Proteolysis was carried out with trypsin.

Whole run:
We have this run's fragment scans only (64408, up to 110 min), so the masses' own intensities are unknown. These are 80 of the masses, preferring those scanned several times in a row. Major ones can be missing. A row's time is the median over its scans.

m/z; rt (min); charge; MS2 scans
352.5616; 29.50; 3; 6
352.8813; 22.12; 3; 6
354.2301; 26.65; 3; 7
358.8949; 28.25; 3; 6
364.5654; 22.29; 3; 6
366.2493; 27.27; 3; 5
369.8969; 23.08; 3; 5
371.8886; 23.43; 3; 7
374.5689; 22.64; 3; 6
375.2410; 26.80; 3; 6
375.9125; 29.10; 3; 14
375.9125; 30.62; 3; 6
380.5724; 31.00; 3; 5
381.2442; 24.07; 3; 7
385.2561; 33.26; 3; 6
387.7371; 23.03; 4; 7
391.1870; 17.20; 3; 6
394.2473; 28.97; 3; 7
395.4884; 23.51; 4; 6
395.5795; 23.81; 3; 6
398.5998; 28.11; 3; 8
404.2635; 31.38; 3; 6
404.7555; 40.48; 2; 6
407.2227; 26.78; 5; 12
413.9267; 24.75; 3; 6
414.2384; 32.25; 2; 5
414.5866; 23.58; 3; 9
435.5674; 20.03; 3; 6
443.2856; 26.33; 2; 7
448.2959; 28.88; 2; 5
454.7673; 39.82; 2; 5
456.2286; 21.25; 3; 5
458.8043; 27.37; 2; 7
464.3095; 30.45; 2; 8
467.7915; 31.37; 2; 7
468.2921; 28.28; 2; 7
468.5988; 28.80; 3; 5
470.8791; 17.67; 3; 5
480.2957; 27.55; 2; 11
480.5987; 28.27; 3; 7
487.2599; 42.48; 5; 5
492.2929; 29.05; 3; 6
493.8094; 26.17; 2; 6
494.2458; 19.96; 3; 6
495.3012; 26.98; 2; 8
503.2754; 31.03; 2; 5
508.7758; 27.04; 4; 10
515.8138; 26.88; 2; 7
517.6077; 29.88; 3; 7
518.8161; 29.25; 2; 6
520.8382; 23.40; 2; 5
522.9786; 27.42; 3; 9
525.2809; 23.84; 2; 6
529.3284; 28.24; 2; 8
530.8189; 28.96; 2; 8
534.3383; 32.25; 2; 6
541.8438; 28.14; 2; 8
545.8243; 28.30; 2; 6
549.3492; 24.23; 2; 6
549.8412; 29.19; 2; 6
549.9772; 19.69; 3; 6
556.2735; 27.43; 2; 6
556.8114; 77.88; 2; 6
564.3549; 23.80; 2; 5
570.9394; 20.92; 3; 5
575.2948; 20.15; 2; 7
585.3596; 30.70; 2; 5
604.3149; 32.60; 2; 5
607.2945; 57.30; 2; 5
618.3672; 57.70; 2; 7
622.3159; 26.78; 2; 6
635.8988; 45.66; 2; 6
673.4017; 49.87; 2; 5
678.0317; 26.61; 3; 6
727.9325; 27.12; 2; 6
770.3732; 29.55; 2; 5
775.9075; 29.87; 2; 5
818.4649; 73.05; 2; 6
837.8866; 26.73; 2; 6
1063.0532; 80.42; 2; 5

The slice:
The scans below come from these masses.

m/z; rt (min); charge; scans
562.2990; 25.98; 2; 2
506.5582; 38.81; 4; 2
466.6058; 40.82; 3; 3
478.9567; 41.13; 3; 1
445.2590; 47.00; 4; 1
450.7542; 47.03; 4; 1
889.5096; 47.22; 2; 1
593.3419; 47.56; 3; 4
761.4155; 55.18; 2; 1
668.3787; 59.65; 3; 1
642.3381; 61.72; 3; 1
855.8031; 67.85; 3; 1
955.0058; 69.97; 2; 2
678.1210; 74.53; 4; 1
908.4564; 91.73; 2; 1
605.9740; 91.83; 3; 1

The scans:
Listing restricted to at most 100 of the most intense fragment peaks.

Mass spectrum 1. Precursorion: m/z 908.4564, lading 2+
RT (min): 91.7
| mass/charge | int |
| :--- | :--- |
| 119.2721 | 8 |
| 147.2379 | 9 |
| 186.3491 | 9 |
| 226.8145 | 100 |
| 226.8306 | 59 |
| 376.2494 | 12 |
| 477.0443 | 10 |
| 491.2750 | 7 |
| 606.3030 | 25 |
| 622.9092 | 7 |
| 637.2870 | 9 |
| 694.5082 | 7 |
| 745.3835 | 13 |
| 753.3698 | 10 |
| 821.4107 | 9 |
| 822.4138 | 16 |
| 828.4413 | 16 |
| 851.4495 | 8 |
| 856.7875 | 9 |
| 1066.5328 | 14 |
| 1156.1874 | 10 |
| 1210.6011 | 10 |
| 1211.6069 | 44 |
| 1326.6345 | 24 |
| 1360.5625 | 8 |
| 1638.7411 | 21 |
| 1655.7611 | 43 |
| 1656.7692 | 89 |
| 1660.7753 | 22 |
Best candidate: [+304.2071]-ADDFIEALFARED
P(correct): 99%
Peak labels:
b1	376.2494
b2	491.2750
b3	606.3030
y5	637.2870
b4	753.3698
y7	821.4107
b7	1066.5328
y10	1210.6011

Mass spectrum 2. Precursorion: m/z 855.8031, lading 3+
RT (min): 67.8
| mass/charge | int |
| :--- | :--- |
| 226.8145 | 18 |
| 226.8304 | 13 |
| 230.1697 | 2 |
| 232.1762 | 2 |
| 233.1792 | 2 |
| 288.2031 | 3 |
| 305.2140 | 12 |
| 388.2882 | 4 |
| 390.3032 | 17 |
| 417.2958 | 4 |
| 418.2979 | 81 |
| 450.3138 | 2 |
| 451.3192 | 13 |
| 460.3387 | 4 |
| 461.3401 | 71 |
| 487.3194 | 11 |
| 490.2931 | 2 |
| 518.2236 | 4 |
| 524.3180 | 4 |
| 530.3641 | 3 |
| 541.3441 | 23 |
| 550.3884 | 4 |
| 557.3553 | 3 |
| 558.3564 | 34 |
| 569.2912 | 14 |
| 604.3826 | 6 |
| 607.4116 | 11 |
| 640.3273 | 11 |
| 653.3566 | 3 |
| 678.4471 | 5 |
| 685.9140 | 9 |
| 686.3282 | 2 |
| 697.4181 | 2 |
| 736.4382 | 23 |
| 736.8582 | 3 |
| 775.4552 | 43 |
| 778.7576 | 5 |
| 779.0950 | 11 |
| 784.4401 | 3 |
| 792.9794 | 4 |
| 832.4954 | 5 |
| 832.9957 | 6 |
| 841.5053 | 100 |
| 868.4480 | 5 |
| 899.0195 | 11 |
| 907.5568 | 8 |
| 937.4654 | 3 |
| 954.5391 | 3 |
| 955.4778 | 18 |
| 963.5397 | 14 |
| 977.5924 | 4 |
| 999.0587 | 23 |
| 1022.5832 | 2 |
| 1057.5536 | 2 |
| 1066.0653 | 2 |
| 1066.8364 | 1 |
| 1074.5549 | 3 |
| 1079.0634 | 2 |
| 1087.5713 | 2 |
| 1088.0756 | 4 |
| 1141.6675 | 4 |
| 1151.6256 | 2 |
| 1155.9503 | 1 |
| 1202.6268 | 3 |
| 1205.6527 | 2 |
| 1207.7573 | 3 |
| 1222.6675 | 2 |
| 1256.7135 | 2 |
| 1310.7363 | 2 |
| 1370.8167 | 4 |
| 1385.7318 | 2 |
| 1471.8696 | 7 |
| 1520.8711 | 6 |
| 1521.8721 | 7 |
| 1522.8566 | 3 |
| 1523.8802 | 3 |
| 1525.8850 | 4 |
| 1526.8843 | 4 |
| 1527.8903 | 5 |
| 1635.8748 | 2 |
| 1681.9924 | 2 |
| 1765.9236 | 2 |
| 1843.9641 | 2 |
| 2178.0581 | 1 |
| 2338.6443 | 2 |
Best candidate: [+304.2071]-IC[+47.9847]AEDPITYK[+304.2071]PHPGVIR
P(correct): 90%
Peak labels:
y2	288.2031
intact tag	305.2140
a1	390.3032
b1	418.2979
y5-NH3	524.3180
internal-K[+304.2071]P	530.3641
y5	541.3441
b2	569.2912
y8++	604.3826
b3	640.3273
y9++	685.9140
internal-TYK[+304.2071]	697.4181
y10++	736.4382
y7	775.4552
y11++	792.9794
y12-H2O++	832.4954
y12-NH3++	832.9957
y12++	841.5053
y13++	899.0195
internal-PITYK[+304.2071]	907.5568
y14-H2O++	954.5391
y14++	963.5397
y15++	999.0587
y16++	1074.5549
y8	1207.7573
y9	1370.8167
y10	1471.8696
y12	1681.9924

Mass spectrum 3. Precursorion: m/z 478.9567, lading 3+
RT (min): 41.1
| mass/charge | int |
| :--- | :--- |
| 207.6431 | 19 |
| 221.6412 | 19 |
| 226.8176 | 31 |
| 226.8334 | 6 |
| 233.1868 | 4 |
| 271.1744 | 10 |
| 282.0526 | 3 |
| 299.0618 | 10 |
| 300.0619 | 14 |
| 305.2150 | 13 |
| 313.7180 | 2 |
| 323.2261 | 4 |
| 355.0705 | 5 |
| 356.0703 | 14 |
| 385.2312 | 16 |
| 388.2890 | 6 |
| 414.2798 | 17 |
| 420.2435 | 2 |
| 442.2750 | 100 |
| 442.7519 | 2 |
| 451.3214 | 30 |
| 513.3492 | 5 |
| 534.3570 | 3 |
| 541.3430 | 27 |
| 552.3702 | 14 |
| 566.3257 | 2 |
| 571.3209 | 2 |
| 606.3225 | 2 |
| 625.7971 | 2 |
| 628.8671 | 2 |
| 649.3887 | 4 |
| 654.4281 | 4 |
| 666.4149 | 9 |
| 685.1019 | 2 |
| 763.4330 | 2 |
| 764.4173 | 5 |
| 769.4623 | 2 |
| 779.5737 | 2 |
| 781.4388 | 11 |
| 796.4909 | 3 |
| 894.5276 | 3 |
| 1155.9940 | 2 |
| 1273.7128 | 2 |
Best candidate: [+304.2071]-HVLDNTK[+304.2071]
P(correct): 99%
Peak labels:
b1++	221.6412
b2++	271.1744
intact tag	305.2150
b4++	385.2312
a1	414.2798
b1	442.2750
y1	451.3214
a2	513.3492
y2-H2O	534.3570
b2	541.3430
y2	552.3702
y3-NH3	649.3887
b3	654.4281
y3	666.4149
y4-H2O	763.4330
y4-NH3	764.4173
b4	769.4623
y4	781.4388
y5	894.5276

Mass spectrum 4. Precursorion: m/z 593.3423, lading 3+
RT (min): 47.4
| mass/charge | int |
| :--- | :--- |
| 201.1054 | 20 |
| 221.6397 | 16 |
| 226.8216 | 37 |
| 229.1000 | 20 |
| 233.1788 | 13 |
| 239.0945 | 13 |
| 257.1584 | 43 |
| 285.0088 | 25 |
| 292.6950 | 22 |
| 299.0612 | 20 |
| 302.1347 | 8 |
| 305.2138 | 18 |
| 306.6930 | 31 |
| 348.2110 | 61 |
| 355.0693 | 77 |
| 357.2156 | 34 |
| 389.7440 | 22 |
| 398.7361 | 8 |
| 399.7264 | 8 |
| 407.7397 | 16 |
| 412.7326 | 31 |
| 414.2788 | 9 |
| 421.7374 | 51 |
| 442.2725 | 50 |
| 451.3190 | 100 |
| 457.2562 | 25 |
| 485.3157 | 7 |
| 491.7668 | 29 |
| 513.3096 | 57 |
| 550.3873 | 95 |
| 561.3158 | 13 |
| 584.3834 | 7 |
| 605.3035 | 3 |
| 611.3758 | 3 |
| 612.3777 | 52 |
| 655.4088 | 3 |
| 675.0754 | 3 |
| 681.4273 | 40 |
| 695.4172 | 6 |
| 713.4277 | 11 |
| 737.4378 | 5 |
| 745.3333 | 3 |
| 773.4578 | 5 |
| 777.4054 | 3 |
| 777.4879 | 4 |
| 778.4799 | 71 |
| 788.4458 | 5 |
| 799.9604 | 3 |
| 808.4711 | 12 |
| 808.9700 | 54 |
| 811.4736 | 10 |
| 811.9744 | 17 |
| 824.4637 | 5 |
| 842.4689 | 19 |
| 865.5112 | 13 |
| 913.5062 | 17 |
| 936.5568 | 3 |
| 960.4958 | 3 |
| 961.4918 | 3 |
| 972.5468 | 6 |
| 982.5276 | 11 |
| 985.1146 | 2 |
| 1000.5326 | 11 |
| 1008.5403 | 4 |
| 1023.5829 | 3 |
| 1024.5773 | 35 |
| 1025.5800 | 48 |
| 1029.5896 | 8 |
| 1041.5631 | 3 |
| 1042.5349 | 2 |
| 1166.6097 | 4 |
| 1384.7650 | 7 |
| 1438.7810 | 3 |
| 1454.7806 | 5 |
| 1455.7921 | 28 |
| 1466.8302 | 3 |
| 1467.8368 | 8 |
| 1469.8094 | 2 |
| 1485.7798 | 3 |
Best candidate: [+304.2071]-HAVTEASPMVK[+304.2071]
P(correct): 99%
Peak labels:
internal-PM-CO	201.1054
b1++	221.6397
internal-PM	229.1000
b2++	257.1584
internal-TEA	302.1347
intact tag	305.2138
b3++	306.6930
b4-H2O++	348.2110
b4++	357.2156
y4++	389.7440
b5-H2O++	412.7326
a1	414.2788
b5++	421.7374
b1	442.2725
y1	451.3190
b6++	457.2562
a2	485.3157
b7-H2O++	491.7668
b2	513.3096
y2	550.3873
a3	584.3834
b3	612.3777
y3	681.4273
b4-H2O	695.4172
b4	713.4277
y4	778.4799
b5-H2O	824.4637
b5	842.4689
y5	865.5112
b6	913.5062
y6	936.5568
a7	972.5468
b7-H2O	982.5276
b7	1000.5326

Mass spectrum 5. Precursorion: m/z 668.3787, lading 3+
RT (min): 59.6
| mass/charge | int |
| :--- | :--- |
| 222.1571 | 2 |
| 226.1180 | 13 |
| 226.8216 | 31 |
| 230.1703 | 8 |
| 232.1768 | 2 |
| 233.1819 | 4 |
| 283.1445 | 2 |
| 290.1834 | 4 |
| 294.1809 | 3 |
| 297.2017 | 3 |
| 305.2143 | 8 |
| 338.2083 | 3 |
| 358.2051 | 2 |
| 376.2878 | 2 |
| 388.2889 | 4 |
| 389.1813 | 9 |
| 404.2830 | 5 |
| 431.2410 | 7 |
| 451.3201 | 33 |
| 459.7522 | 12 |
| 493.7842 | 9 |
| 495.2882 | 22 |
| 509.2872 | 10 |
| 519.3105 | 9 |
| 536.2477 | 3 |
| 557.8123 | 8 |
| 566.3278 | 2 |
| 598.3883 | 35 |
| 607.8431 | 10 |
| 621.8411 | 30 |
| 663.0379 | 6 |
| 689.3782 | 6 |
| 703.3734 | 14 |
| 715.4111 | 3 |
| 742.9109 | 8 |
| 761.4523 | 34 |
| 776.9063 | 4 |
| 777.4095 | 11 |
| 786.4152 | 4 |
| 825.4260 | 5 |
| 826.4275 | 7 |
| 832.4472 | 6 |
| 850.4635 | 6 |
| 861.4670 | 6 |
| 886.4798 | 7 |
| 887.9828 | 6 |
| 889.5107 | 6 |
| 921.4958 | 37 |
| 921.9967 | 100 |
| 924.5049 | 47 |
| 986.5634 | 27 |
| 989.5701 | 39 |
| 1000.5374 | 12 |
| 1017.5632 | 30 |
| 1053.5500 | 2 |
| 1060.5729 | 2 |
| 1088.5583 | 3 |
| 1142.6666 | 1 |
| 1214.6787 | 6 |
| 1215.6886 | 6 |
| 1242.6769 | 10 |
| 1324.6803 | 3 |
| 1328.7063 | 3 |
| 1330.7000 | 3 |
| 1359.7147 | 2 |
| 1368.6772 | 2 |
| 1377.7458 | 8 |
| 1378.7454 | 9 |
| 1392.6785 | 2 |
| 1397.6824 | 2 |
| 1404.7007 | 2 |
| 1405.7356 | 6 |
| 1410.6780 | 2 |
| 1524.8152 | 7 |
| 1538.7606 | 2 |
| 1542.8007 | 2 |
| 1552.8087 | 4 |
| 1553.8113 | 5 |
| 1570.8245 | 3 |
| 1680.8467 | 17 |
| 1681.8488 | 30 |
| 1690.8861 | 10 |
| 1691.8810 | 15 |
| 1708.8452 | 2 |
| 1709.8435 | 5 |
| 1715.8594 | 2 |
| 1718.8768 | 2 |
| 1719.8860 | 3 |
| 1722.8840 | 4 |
Best candidate: [+304.2071]-VDRGEGVPQYFK[+304.2071]
P(correct): 99%
Peak labels:
intact tag	305.2143
b3++	338.2083
b4-NH3++	358.2051
a1	376.2878
internal-PQY	389.1813
b1	404.2830
b5++	431.2410
y1	451.3201
b6++	459.7522
y5++	493.7842
b7++	509.2872
b2	519.3105
internal-PQYF	536.2477
b8++	557.8123
y2	598.3883
b9++	621.8411
b10++	703.3734
b4-NH3	715.4111
y10++	742.9109
y3	761.4523
b11++	776.9063
b5	861.4670
y4	889.5107
y5	986.5634
a7	989.5701
b7-NH3	1000.5374
b7	1017.5632
a9	1214.6787
a9 M+1	1215.6886
b9	1242.6769
y9	1328.7063
a10	1377.7458
a10 M+1	1378.7454
b10	1405.7356
a11	1524.8152
b11	1552.8087
b11 M+1	1553.8113

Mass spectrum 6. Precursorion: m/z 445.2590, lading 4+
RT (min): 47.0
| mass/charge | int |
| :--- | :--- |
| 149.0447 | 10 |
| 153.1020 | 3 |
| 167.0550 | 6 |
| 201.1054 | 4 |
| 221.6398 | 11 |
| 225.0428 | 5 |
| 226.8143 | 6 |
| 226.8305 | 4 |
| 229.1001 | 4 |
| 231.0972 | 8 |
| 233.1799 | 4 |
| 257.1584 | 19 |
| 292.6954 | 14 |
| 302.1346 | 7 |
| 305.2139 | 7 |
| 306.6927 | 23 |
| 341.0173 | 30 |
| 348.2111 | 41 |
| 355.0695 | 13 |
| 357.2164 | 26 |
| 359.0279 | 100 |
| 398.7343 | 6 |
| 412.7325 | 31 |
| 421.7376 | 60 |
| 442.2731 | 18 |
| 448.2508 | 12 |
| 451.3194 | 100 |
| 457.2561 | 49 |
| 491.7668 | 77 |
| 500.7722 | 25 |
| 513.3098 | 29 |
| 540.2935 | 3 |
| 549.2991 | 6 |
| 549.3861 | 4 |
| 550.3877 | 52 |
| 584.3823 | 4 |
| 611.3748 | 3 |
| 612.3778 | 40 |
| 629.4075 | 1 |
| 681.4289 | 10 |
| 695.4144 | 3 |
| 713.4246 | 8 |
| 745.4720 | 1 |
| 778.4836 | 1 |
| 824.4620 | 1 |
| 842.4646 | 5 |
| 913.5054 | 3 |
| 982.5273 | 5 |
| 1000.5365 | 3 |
Same neutral mass as scan 4, in a different charge state and at about the same time. Shared peaks include that scan's b5++, b6, b6++, b7, y1, y2, y3 and y4.
Best candidate: [+304.2071]-HAVTEASPMVK[+304.2071]
P(correct): 99%
Peak labels:
internal-PM-CO	201.1054
b1++	221.6398
internal-PM	229.1001
internal-TE	231.0972
b2++	257.1584
internal-TEA	302.1346
intact tag	305.2139
b3++	306.6927
b4-H2O++	348.2111
b4++	357.2164
b5-H2O++	412.7325
b5++	421.7376
b1	442.2731
b6-H2O++	448.2508
y1	451.3194
b6++	457.2561
b7-H2O++	491.7668
b7++	500.7722
b2	513.3098
b8-H2O++	540.2935
b8++	549.2991
y2	550.3877
a3	584.3823
b3	612.3778
y3	681.4289
b4-H2O	695.4144
b4	713.4246
y4	778.4836
b5-H2O	824.4620
b5	842.4646
b6	913.5054
b7-H2O	982.5273
b7	1000.5365

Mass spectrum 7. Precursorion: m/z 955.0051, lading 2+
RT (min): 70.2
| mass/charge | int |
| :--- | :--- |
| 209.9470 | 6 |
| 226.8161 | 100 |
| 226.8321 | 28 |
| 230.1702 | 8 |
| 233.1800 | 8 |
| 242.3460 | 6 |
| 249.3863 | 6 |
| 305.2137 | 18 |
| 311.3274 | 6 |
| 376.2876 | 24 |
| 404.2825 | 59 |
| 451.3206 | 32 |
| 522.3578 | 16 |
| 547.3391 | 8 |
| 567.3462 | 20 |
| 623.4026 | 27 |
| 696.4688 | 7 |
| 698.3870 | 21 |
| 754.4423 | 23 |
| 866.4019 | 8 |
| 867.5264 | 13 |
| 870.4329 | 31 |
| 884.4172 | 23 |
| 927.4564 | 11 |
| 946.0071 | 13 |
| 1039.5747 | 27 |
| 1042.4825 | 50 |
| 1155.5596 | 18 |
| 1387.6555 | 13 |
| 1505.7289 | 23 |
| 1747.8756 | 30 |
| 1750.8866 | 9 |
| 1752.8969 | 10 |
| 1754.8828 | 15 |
Best candidate: [+304.2071]-VYMGN[+0.9840]GDIMTAK[+304.2071]
P(correct): 98%
Peak labels:
intact tag	305.2137
a1	376.2876
b1	404.2825
y1	451.3206
y2	522.3578
b2	567.3462
y3	623.4026
b3	698.3870
y4	754.4423
y5	867.5264
b5	870.4329
b6	927.4564
parent-H2O++	946.0071
y7	1039.5747
b7	1042.4825
b8	1155.5596
b10	1387.6555
y11	1505.7289

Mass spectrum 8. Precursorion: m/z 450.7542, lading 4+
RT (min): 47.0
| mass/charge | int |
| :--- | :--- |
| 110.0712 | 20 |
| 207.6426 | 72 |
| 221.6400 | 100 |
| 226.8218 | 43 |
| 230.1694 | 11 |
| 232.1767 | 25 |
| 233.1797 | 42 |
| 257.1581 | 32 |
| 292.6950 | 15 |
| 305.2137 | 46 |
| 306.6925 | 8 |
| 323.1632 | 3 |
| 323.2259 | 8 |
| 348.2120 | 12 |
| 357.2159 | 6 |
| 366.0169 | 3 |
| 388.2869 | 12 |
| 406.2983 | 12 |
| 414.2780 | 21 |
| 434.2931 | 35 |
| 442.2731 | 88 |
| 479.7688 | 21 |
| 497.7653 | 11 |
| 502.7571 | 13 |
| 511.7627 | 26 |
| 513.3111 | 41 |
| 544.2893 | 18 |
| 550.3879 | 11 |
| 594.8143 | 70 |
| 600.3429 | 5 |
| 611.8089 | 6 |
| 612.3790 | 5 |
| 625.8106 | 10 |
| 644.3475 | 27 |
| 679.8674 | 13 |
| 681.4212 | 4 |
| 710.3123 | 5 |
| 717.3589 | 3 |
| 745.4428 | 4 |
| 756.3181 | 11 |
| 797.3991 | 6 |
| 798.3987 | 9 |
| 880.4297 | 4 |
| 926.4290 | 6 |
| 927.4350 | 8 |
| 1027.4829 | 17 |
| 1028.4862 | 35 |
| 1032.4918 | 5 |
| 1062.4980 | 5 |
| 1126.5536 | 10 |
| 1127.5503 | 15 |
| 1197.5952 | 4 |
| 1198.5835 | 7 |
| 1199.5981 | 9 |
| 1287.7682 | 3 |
Relative to scan 6, the neutral mass is about 21.98 Da heavier. The peaks in common include scan 6's b1++, b2, b2++, b3, b3++, b4++, y2 and y3. Moved by the same mass, divided by the ion's charge: that scan's b7++ to 511.7627.
Best candidate: [+304.2071]-HAVTEASPMVK[+304.2071] with a sodium ion in place of a proton (+21.982 Da); the site is not settled
P(correct): 90%
Peak labels:
imm H	110.0712
b1++	221.6400
b2++	257.1581
intact tag	305.2137
b3++	306.6925
b4-H2O++	348.2120
b4++	357.2159
a1	414.2780
y1-NH3	434.2931
b1	442.2731
b7-H2O++	502.7571
b7++	511.7627
b2	513.3111
y7++	544.2893
y2	550.3879
y8++	594.8143
b3	612.3790
b9++	625.8106
y9++	644.3475
y10++	679.8674
y3	681.4212

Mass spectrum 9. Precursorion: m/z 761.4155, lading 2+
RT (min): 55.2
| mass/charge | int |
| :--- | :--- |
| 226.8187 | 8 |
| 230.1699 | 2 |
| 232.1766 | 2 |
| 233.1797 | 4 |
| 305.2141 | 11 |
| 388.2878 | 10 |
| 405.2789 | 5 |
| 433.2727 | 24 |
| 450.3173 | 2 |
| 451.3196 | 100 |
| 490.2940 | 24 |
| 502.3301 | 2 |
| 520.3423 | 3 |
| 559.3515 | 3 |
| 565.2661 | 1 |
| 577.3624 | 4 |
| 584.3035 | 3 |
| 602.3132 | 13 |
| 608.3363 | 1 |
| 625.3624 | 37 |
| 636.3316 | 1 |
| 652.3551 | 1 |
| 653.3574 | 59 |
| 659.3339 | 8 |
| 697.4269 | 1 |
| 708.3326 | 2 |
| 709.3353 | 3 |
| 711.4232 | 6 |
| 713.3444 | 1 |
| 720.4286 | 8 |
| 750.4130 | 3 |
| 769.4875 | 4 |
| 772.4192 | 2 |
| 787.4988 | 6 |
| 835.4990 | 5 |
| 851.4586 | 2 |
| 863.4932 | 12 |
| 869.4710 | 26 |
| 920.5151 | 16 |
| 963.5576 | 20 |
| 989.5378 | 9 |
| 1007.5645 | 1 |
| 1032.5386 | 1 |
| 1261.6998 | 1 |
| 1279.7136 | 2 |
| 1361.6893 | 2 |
Best candidate: [+304.2071]-QGYPIGC[+47.9847]K[+304.2071]
P(correct): 90%
Peak labels:
intact tag	305.2141
a1	405.2789
b1	433.2727
y1	451.3196
b2	490.2940
y2-H2O	584.3035
y2	602.3132
a3	625.3624
b3-NH3	636.3316
b3	653.3574
y3	659.3339
b4	750.4130
y4	772.4192
a5	835.4990
b5	863.4932
y5	869.4710
b6	920.5151
y6	1032.5386

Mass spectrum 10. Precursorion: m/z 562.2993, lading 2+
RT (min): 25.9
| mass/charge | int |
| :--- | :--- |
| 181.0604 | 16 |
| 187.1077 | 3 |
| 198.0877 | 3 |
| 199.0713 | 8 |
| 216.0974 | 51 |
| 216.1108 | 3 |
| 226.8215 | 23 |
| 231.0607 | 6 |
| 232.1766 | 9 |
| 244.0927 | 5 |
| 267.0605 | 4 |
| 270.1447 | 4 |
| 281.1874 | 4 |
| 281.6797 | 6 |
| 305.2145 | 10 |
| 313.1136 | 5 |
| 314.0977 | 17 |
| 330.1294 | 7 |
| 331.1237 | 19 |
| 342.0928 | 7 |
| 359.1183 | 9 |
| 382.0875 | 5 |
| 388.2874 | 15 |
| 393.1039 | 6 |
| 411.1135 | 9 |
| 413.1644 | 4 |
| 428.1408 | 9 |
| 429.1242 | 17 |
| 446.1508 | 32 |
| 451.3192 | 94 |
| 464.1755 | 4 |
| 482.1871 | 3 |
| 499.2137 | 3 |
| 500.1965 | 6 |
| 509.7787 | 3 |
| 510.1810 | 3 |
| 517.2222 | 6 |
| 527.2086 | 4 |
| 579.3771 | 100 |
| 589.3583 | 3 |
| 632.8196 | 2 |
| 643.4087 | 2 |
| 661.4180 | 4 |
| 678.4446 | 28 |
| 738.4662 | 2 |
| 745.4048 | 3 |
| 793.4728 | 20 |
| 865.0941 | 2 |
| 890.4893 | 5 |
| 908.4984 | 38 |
Best candidate: SQDDVQK[+304.2071]
P(correct): 99%
Peak labels:
b2-H2O	198.0877
b2-NH3	199.0713
b2	216.0974
internal-DD	231.0607
internal-QD	244.0927
intact tag	305.2145
b3-H2O	313.1136
b3-NH3	314.0977
internal-DDV	330.1294
b3	331.1237
internal-QDD	359.1183
b4-H2O	428.1408
b4-NH3	429.1242
b4	446.1508
y1	451.3192
y6-H2O++	509.7787
b5-H2O	527.2086
y2	579.3771
y3-NH3	661.4180
y3	678.4446
y4	793.4728
y5-H2O	890.4893
y5	908.4984

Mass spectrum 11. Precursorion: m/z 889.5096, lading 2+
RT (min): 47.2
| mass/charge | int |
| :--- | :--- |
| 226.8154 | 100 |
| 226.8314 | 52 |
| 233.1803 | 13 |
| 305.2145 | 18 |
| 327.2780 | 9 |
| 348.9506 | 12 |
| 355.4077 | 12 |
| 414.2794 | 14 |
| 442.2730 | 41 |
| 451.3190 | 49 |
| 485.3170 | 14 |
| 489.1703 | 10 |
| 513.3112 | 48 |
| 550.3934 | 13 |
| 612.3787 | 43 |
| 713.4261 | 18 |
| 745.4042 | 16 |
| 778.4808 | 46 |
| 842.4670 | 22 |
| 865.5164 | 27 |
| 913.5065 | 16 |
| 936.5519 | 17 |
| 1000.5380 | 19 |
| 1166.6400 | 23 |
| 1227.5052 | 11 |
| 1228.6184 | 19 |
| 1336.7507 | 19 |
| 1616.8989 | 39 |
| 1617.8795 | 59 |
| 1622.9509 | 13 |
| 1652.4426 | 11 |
The same neutral mass as scan 4, in a different charge state and at about the same time. Recurring here: that scan's b5, b6, b7, y1, y2, y4, y5 and y6.
Best candidate: [+304.2071]-HAVTEASPMVK[+304.2071]
P(correct): 99%
Peak labels:
intact tag	305.2145
a1	414.2794
b1	442.2730
y1	451.3190
a2	485.3170
b2	513.3112
y2	550.3934
b3	612.3787
b4	713.4261
y4	778.4808
b5	842.4670
y5	865.5164
b6	913.5065
y6	936.5519
b7	1000.5380
y8	1166.6400
b9	1228.6184
y10	1336.7507

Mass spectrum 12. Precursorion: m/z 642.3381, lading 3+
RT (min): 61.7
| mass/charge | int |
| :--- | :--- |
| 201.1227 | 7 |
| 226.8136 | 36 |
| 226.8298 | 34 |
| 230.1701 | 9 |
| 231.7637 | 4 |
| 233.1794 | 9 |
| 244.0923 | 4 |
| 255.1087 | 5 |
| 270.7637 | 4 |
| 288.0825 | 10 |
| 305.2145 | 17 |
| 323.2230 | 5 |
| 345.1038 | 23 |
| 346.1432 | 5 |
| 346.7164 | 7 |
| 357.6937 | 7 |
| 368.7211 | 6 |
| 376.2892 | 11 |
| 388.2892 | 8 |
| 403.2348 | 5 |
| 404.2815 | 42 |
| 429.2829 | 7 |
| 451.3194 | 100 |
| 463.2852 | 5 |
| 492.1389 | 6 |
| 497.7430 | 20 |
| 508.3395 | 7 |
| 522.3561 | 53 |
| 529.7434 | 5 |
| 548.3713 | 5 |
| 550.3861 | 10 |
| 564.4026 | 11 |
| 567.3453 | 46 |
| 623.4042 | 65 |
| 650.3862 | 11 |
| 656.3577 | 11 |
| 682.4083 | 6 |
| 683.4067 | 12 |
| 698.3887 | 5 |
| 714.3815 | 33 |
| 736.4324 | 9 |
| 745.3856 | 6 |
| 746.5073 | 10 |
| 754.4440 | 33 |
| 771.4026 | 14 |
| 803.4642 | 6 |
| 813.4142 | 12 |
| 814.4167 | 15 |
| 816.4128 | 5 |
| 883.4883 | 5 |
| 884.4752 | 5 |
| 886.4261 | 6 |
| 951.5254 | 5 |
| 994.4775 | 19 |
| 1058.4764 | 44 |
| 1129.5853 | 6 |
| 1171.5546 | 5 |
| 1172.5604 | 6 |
Against scan 7, the neutral mass is about 16.00 Da heavier. Recurring here: scan 7's b1, b2, y1, y2, y3 and y4. Shifted by that mass: scan 7's b3 to 714.3815, b5 to 886.4261, b7 to 1058.4764, b8 to 1171.5546.
Best candidate: [+304.2071]-VYM[+15.9949]GN[+0.9840]GDIMTAK[+304.2071]
P(correct): 98%
Peak labels:
internal-N[+0.9840]GD	288.0825
intact tag	305.2145
internal-GN[+0.9840]GD	345.1038
y4-H2O++	368.7211
a1	376.2892
b1	404.2815
y1	451.3194
y2	522.3561
b2	567.3453
y3	623.4042
b3-CH4SO	650.3862
b3	714.3815
y4-H2O	736.4324
y4	754.4440
b4	771.4026
b5	886.4261
b7-CH4SO	994.4775
b7	1058.4764
b8	1171.5546
b8 M+1	1172.5604

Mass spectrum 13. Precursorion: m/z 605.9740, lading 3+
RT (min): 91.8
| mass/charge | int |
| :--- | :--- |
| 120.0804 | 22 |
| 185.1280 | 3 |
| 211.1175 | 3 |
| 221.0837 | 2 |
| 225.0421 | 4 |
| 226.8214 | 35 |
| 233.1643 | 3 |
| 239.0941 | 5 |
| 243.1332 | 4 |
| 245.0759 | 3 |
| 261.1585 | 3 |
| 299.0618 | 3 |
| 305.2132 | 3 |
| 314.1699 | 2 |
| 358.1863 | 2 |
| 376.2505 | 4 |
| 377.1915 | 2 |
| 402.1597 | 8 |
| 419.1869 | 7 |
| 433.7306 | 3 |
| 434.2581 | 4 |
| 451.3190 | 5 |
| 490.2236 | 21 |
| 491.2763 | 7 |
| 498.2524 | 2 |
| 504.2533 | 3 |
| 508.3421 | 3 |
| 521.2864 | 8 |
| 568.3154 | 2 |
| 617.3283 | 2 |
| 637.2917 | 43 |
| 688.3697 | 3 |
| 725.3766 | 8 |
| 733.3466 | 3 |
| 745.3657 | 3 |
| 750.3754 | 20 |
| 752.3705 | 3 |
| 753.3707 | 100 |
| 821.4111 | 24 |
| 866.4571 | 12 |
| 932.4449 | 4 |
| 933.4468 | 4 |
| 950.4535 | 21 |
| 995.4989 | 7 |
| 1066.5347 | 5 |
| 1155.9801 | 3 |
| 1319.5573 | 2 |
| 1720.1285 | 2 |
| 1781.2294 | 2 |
The same neutral mass as scan 1, at another charge and at about the same time. Shared peaks include that scan's b1, b2, b4, b7, y5 and y7.
Best candidate: [+304.2071]-ADDFIEALFARED
P(correct): 99%
Peak labels:
imm F	120.0804
internal-AL	185.1280
internal-FI-CO	233.1643
internal-IE	243.1332
y2-H2O	245.0759
internal-FI	261.1585
intact tag	305.2132
internal-IEA	314.1699
b1	376.2505
y3-NH3	402.1597
y3	419.1869
y4	490.2236
b2	491.2763
internal-FARE	504.2533
y5	637.2917
a4	725.3766
y6-NH3	733.3466
y6	750.3754
b4	753.3707
y7	821.4111
b5	866.4571
y8-H2O	932.4449
y8-H2O M+1	933.4468
y8	950.4535
b6	995.4989
b7	1066.5347

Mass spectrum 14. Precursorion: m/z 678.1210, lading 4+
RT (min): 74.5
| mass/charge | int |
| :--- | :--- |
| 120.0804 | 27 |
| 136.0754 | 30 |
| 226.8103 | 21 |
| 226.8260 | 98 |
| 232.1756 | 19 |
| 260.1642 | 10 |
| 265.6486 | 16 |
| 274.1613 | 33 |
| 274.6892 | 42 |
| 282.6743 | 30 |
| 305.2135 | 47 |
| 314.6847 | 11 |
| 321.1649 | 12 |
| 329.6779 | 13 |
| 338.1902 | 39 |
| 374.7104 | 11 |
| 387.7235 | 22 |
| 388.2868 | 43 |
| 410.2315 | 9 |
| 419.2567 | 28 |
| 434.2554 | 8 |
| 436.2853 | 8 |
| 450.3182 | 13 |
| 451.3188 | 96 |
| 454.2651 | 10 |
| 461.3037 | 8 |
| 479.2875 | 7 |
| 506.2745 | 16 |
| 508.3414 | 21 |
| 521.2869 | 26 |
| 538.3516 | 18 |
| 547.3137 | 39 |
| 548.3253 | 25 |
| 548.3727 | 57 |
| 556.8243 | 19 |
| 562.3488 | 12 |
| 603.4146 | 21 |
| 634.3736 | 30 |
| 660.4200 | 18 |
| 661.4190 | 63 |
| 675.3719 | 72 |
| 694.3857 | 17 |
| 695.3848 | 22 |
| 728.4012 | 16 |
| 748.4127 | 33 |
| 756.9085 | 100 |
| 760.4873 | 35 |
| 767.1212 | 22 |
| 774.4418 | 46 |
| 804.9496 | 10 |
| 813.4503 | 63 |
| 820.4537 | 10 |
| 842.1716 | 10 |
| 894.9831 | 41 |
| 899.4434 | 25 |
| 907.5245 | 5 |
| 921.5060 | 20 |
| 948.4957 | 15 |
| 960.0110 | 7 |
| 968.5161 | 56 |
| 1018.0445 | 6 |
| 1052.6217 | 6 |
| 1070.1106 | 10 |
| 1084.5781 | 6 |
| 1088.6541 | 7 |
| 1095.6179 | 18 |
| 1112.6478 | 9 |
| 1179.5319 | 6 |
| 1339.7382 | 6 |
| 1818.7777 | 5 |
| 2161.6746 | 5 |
Best candidate: [+304.2071]-NQQVFYIGTNQPEVLTEIRR
P(correct): 90%
Peak labels:
imm F	120.0804
imm Y	136.0754
intact tag	305.2135
b1	419.2567
b2	547.3137
y9++	556.8243
b3	675.3719
y12++	728.4012
y13++	756.9085
b4	774.4418
y14++	813.4503
y15++	894.9831
b5	921.5060
y16-NH3++	960.0110
y16++	968.5161
y17++	1018.0445
b6	1084.5781
y9-NH3	1095.6179
y9	1112.6478

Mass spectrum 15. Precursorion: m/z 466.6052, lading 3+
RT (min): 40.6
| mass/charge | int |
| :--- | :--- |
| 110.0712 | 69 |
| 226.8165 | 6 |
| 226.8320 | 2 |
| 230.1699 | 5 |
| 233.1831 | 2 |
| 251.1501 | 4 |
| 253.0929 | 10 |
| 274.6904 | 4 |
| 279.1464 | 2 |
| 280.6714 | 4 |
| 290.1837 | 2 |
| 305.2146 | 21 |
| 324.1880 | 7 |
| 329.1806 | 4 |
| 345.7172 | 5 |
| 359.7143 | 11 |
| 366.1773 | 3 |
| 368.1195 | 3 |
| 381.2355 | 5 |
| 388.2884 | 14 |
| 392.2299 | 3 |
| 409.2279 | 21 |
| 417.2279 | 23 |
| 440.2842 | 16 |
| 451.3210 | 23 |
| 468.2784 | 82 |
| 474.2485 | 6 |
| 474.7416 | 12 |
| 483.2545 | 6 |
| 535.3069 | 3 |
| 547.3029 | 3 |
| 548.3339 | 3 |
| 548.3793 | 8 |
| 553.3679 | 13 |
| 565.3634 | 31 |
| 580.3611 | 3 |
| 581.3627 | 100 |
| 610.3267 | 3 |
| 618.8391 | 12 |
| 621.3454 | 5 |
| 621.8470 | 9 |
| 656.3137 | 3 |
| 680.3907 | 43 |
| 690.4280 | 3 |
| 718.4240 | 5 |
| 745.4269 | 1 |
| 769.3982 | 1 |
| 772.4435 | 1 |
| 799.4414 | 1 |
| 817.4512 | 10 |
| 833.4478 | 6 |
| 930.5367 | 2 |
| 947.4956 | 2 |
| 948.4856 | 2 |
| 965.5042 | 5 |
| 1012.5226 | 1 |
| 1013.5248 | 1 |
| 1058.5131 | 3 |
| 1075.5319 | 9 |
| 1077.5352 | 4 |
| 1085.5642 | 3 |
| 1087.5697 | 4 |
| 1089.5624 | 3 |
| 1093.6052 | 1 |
Best candidate: [+304.2071]-RGEADNK[+304.2071]
P(correct): 45%
Peak labels:
y4+++	251.1501
intact tag	305.2146
b4++	359.7143
b5++	417.2279
y1	451.3210
b6++	474.2485
y2-NH3	548.3339
y2	565.3634
y3	680.3907
a4	690.4280
b4	718.4240
b5	833.4478
b6	947.4956

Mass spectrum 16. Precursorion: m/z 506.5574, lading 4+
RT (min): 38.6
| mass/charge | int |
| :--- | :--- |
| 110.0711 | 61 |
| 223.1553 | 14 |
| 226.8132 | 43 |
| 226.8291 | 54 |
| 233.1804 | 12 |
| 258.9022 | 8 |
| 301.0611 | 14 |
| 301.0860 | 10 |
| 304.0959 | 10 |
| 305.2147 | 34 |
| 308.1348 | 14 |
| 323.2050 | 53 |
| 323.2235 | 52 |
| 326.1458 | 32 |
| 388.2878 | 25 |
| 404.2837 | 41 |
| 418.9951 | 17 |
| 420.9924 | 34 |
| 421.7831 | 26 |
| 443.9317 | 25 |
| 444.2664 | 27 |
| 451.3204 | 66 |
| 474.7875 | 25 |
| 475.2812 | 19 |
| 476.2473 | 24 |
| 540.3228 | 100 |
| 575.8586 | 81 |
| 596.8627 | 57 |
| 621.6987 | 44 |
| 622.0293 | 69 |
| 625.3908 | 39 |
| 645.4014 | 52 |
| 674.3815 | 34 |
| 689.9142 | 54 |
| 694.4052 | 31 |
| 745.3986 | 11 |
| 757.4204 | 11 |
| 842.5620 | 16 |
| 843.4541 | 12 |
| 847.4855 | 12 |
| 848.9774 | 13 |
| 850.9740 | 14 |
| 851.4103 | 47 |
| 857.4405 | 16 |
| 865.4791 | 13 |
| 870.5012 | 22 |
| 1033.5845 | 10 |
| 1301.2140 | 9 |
Best candidate: [+304.2071]-VQEGK[+304.2071]VEHGK[+304.2071]
P(correct): 95%
Peak labels:
imm H	110.0711
intact tag	305.2147
y3++	323.2050
b1	404.2837
y1	451.3204
b5++	575.8586
b6++	625.3908
y3	645.4014
b7++	689.9142
y4-NH3	757.4204

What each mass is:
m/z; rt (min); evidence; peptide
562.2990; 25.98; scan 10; SQDDVQK[+304.2071]
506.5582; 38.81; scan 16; [+304.2071]-VQEGK[+304.2071]VEHGK[+304.2071]
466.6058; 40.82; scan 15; [+304.2071]-RGEADNK[+304.2071] (only a guess)
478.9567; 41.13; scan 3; [+304.2071]-HVLDNTK[+304.2071]
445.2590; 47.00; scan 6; [+304.2071]-HAVTEASPMVK[+304.2071]
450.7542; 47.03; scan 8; [+304.2071]-HAVTEASPMVK[+304.2071] and a sodium ion in place of a proton (+21.982 Da), position not fixed by the fragments
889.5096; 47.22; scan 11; [+304.2071]-HAVTEASPMVK[+304.2071]
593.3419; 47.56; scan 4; [+304.2071]-HAVTEASPMVK[+304.2071]
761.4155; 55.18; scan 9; [+304.2071]-QGYPIGC[+47.9847]K[+304.2071]
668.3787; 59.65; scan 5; [+304.2071]-VDRGEGVPQYFK[+304.2071]
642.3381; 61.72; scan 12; [+304.2071]-VYM[+15.9949]GN[+0.9840]GDIMTAK[+304.2071]
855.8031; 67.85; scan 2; [+304.2071]-IC[+47.9847]AEDPITYK[+304.2071]PHPGVIR
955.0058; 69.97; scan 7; [+304.2071]-VYMGN[+0.9840]GDIMTAK[+304.2071]
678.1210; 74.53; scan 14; [+304.2071]-NQQVFYIGTNQPEVLTEIRR
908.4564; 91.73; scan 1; [+304.2071]-ADDFIEALFARED
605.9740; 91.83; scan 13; [+304.2071]-ADDFIEALFARED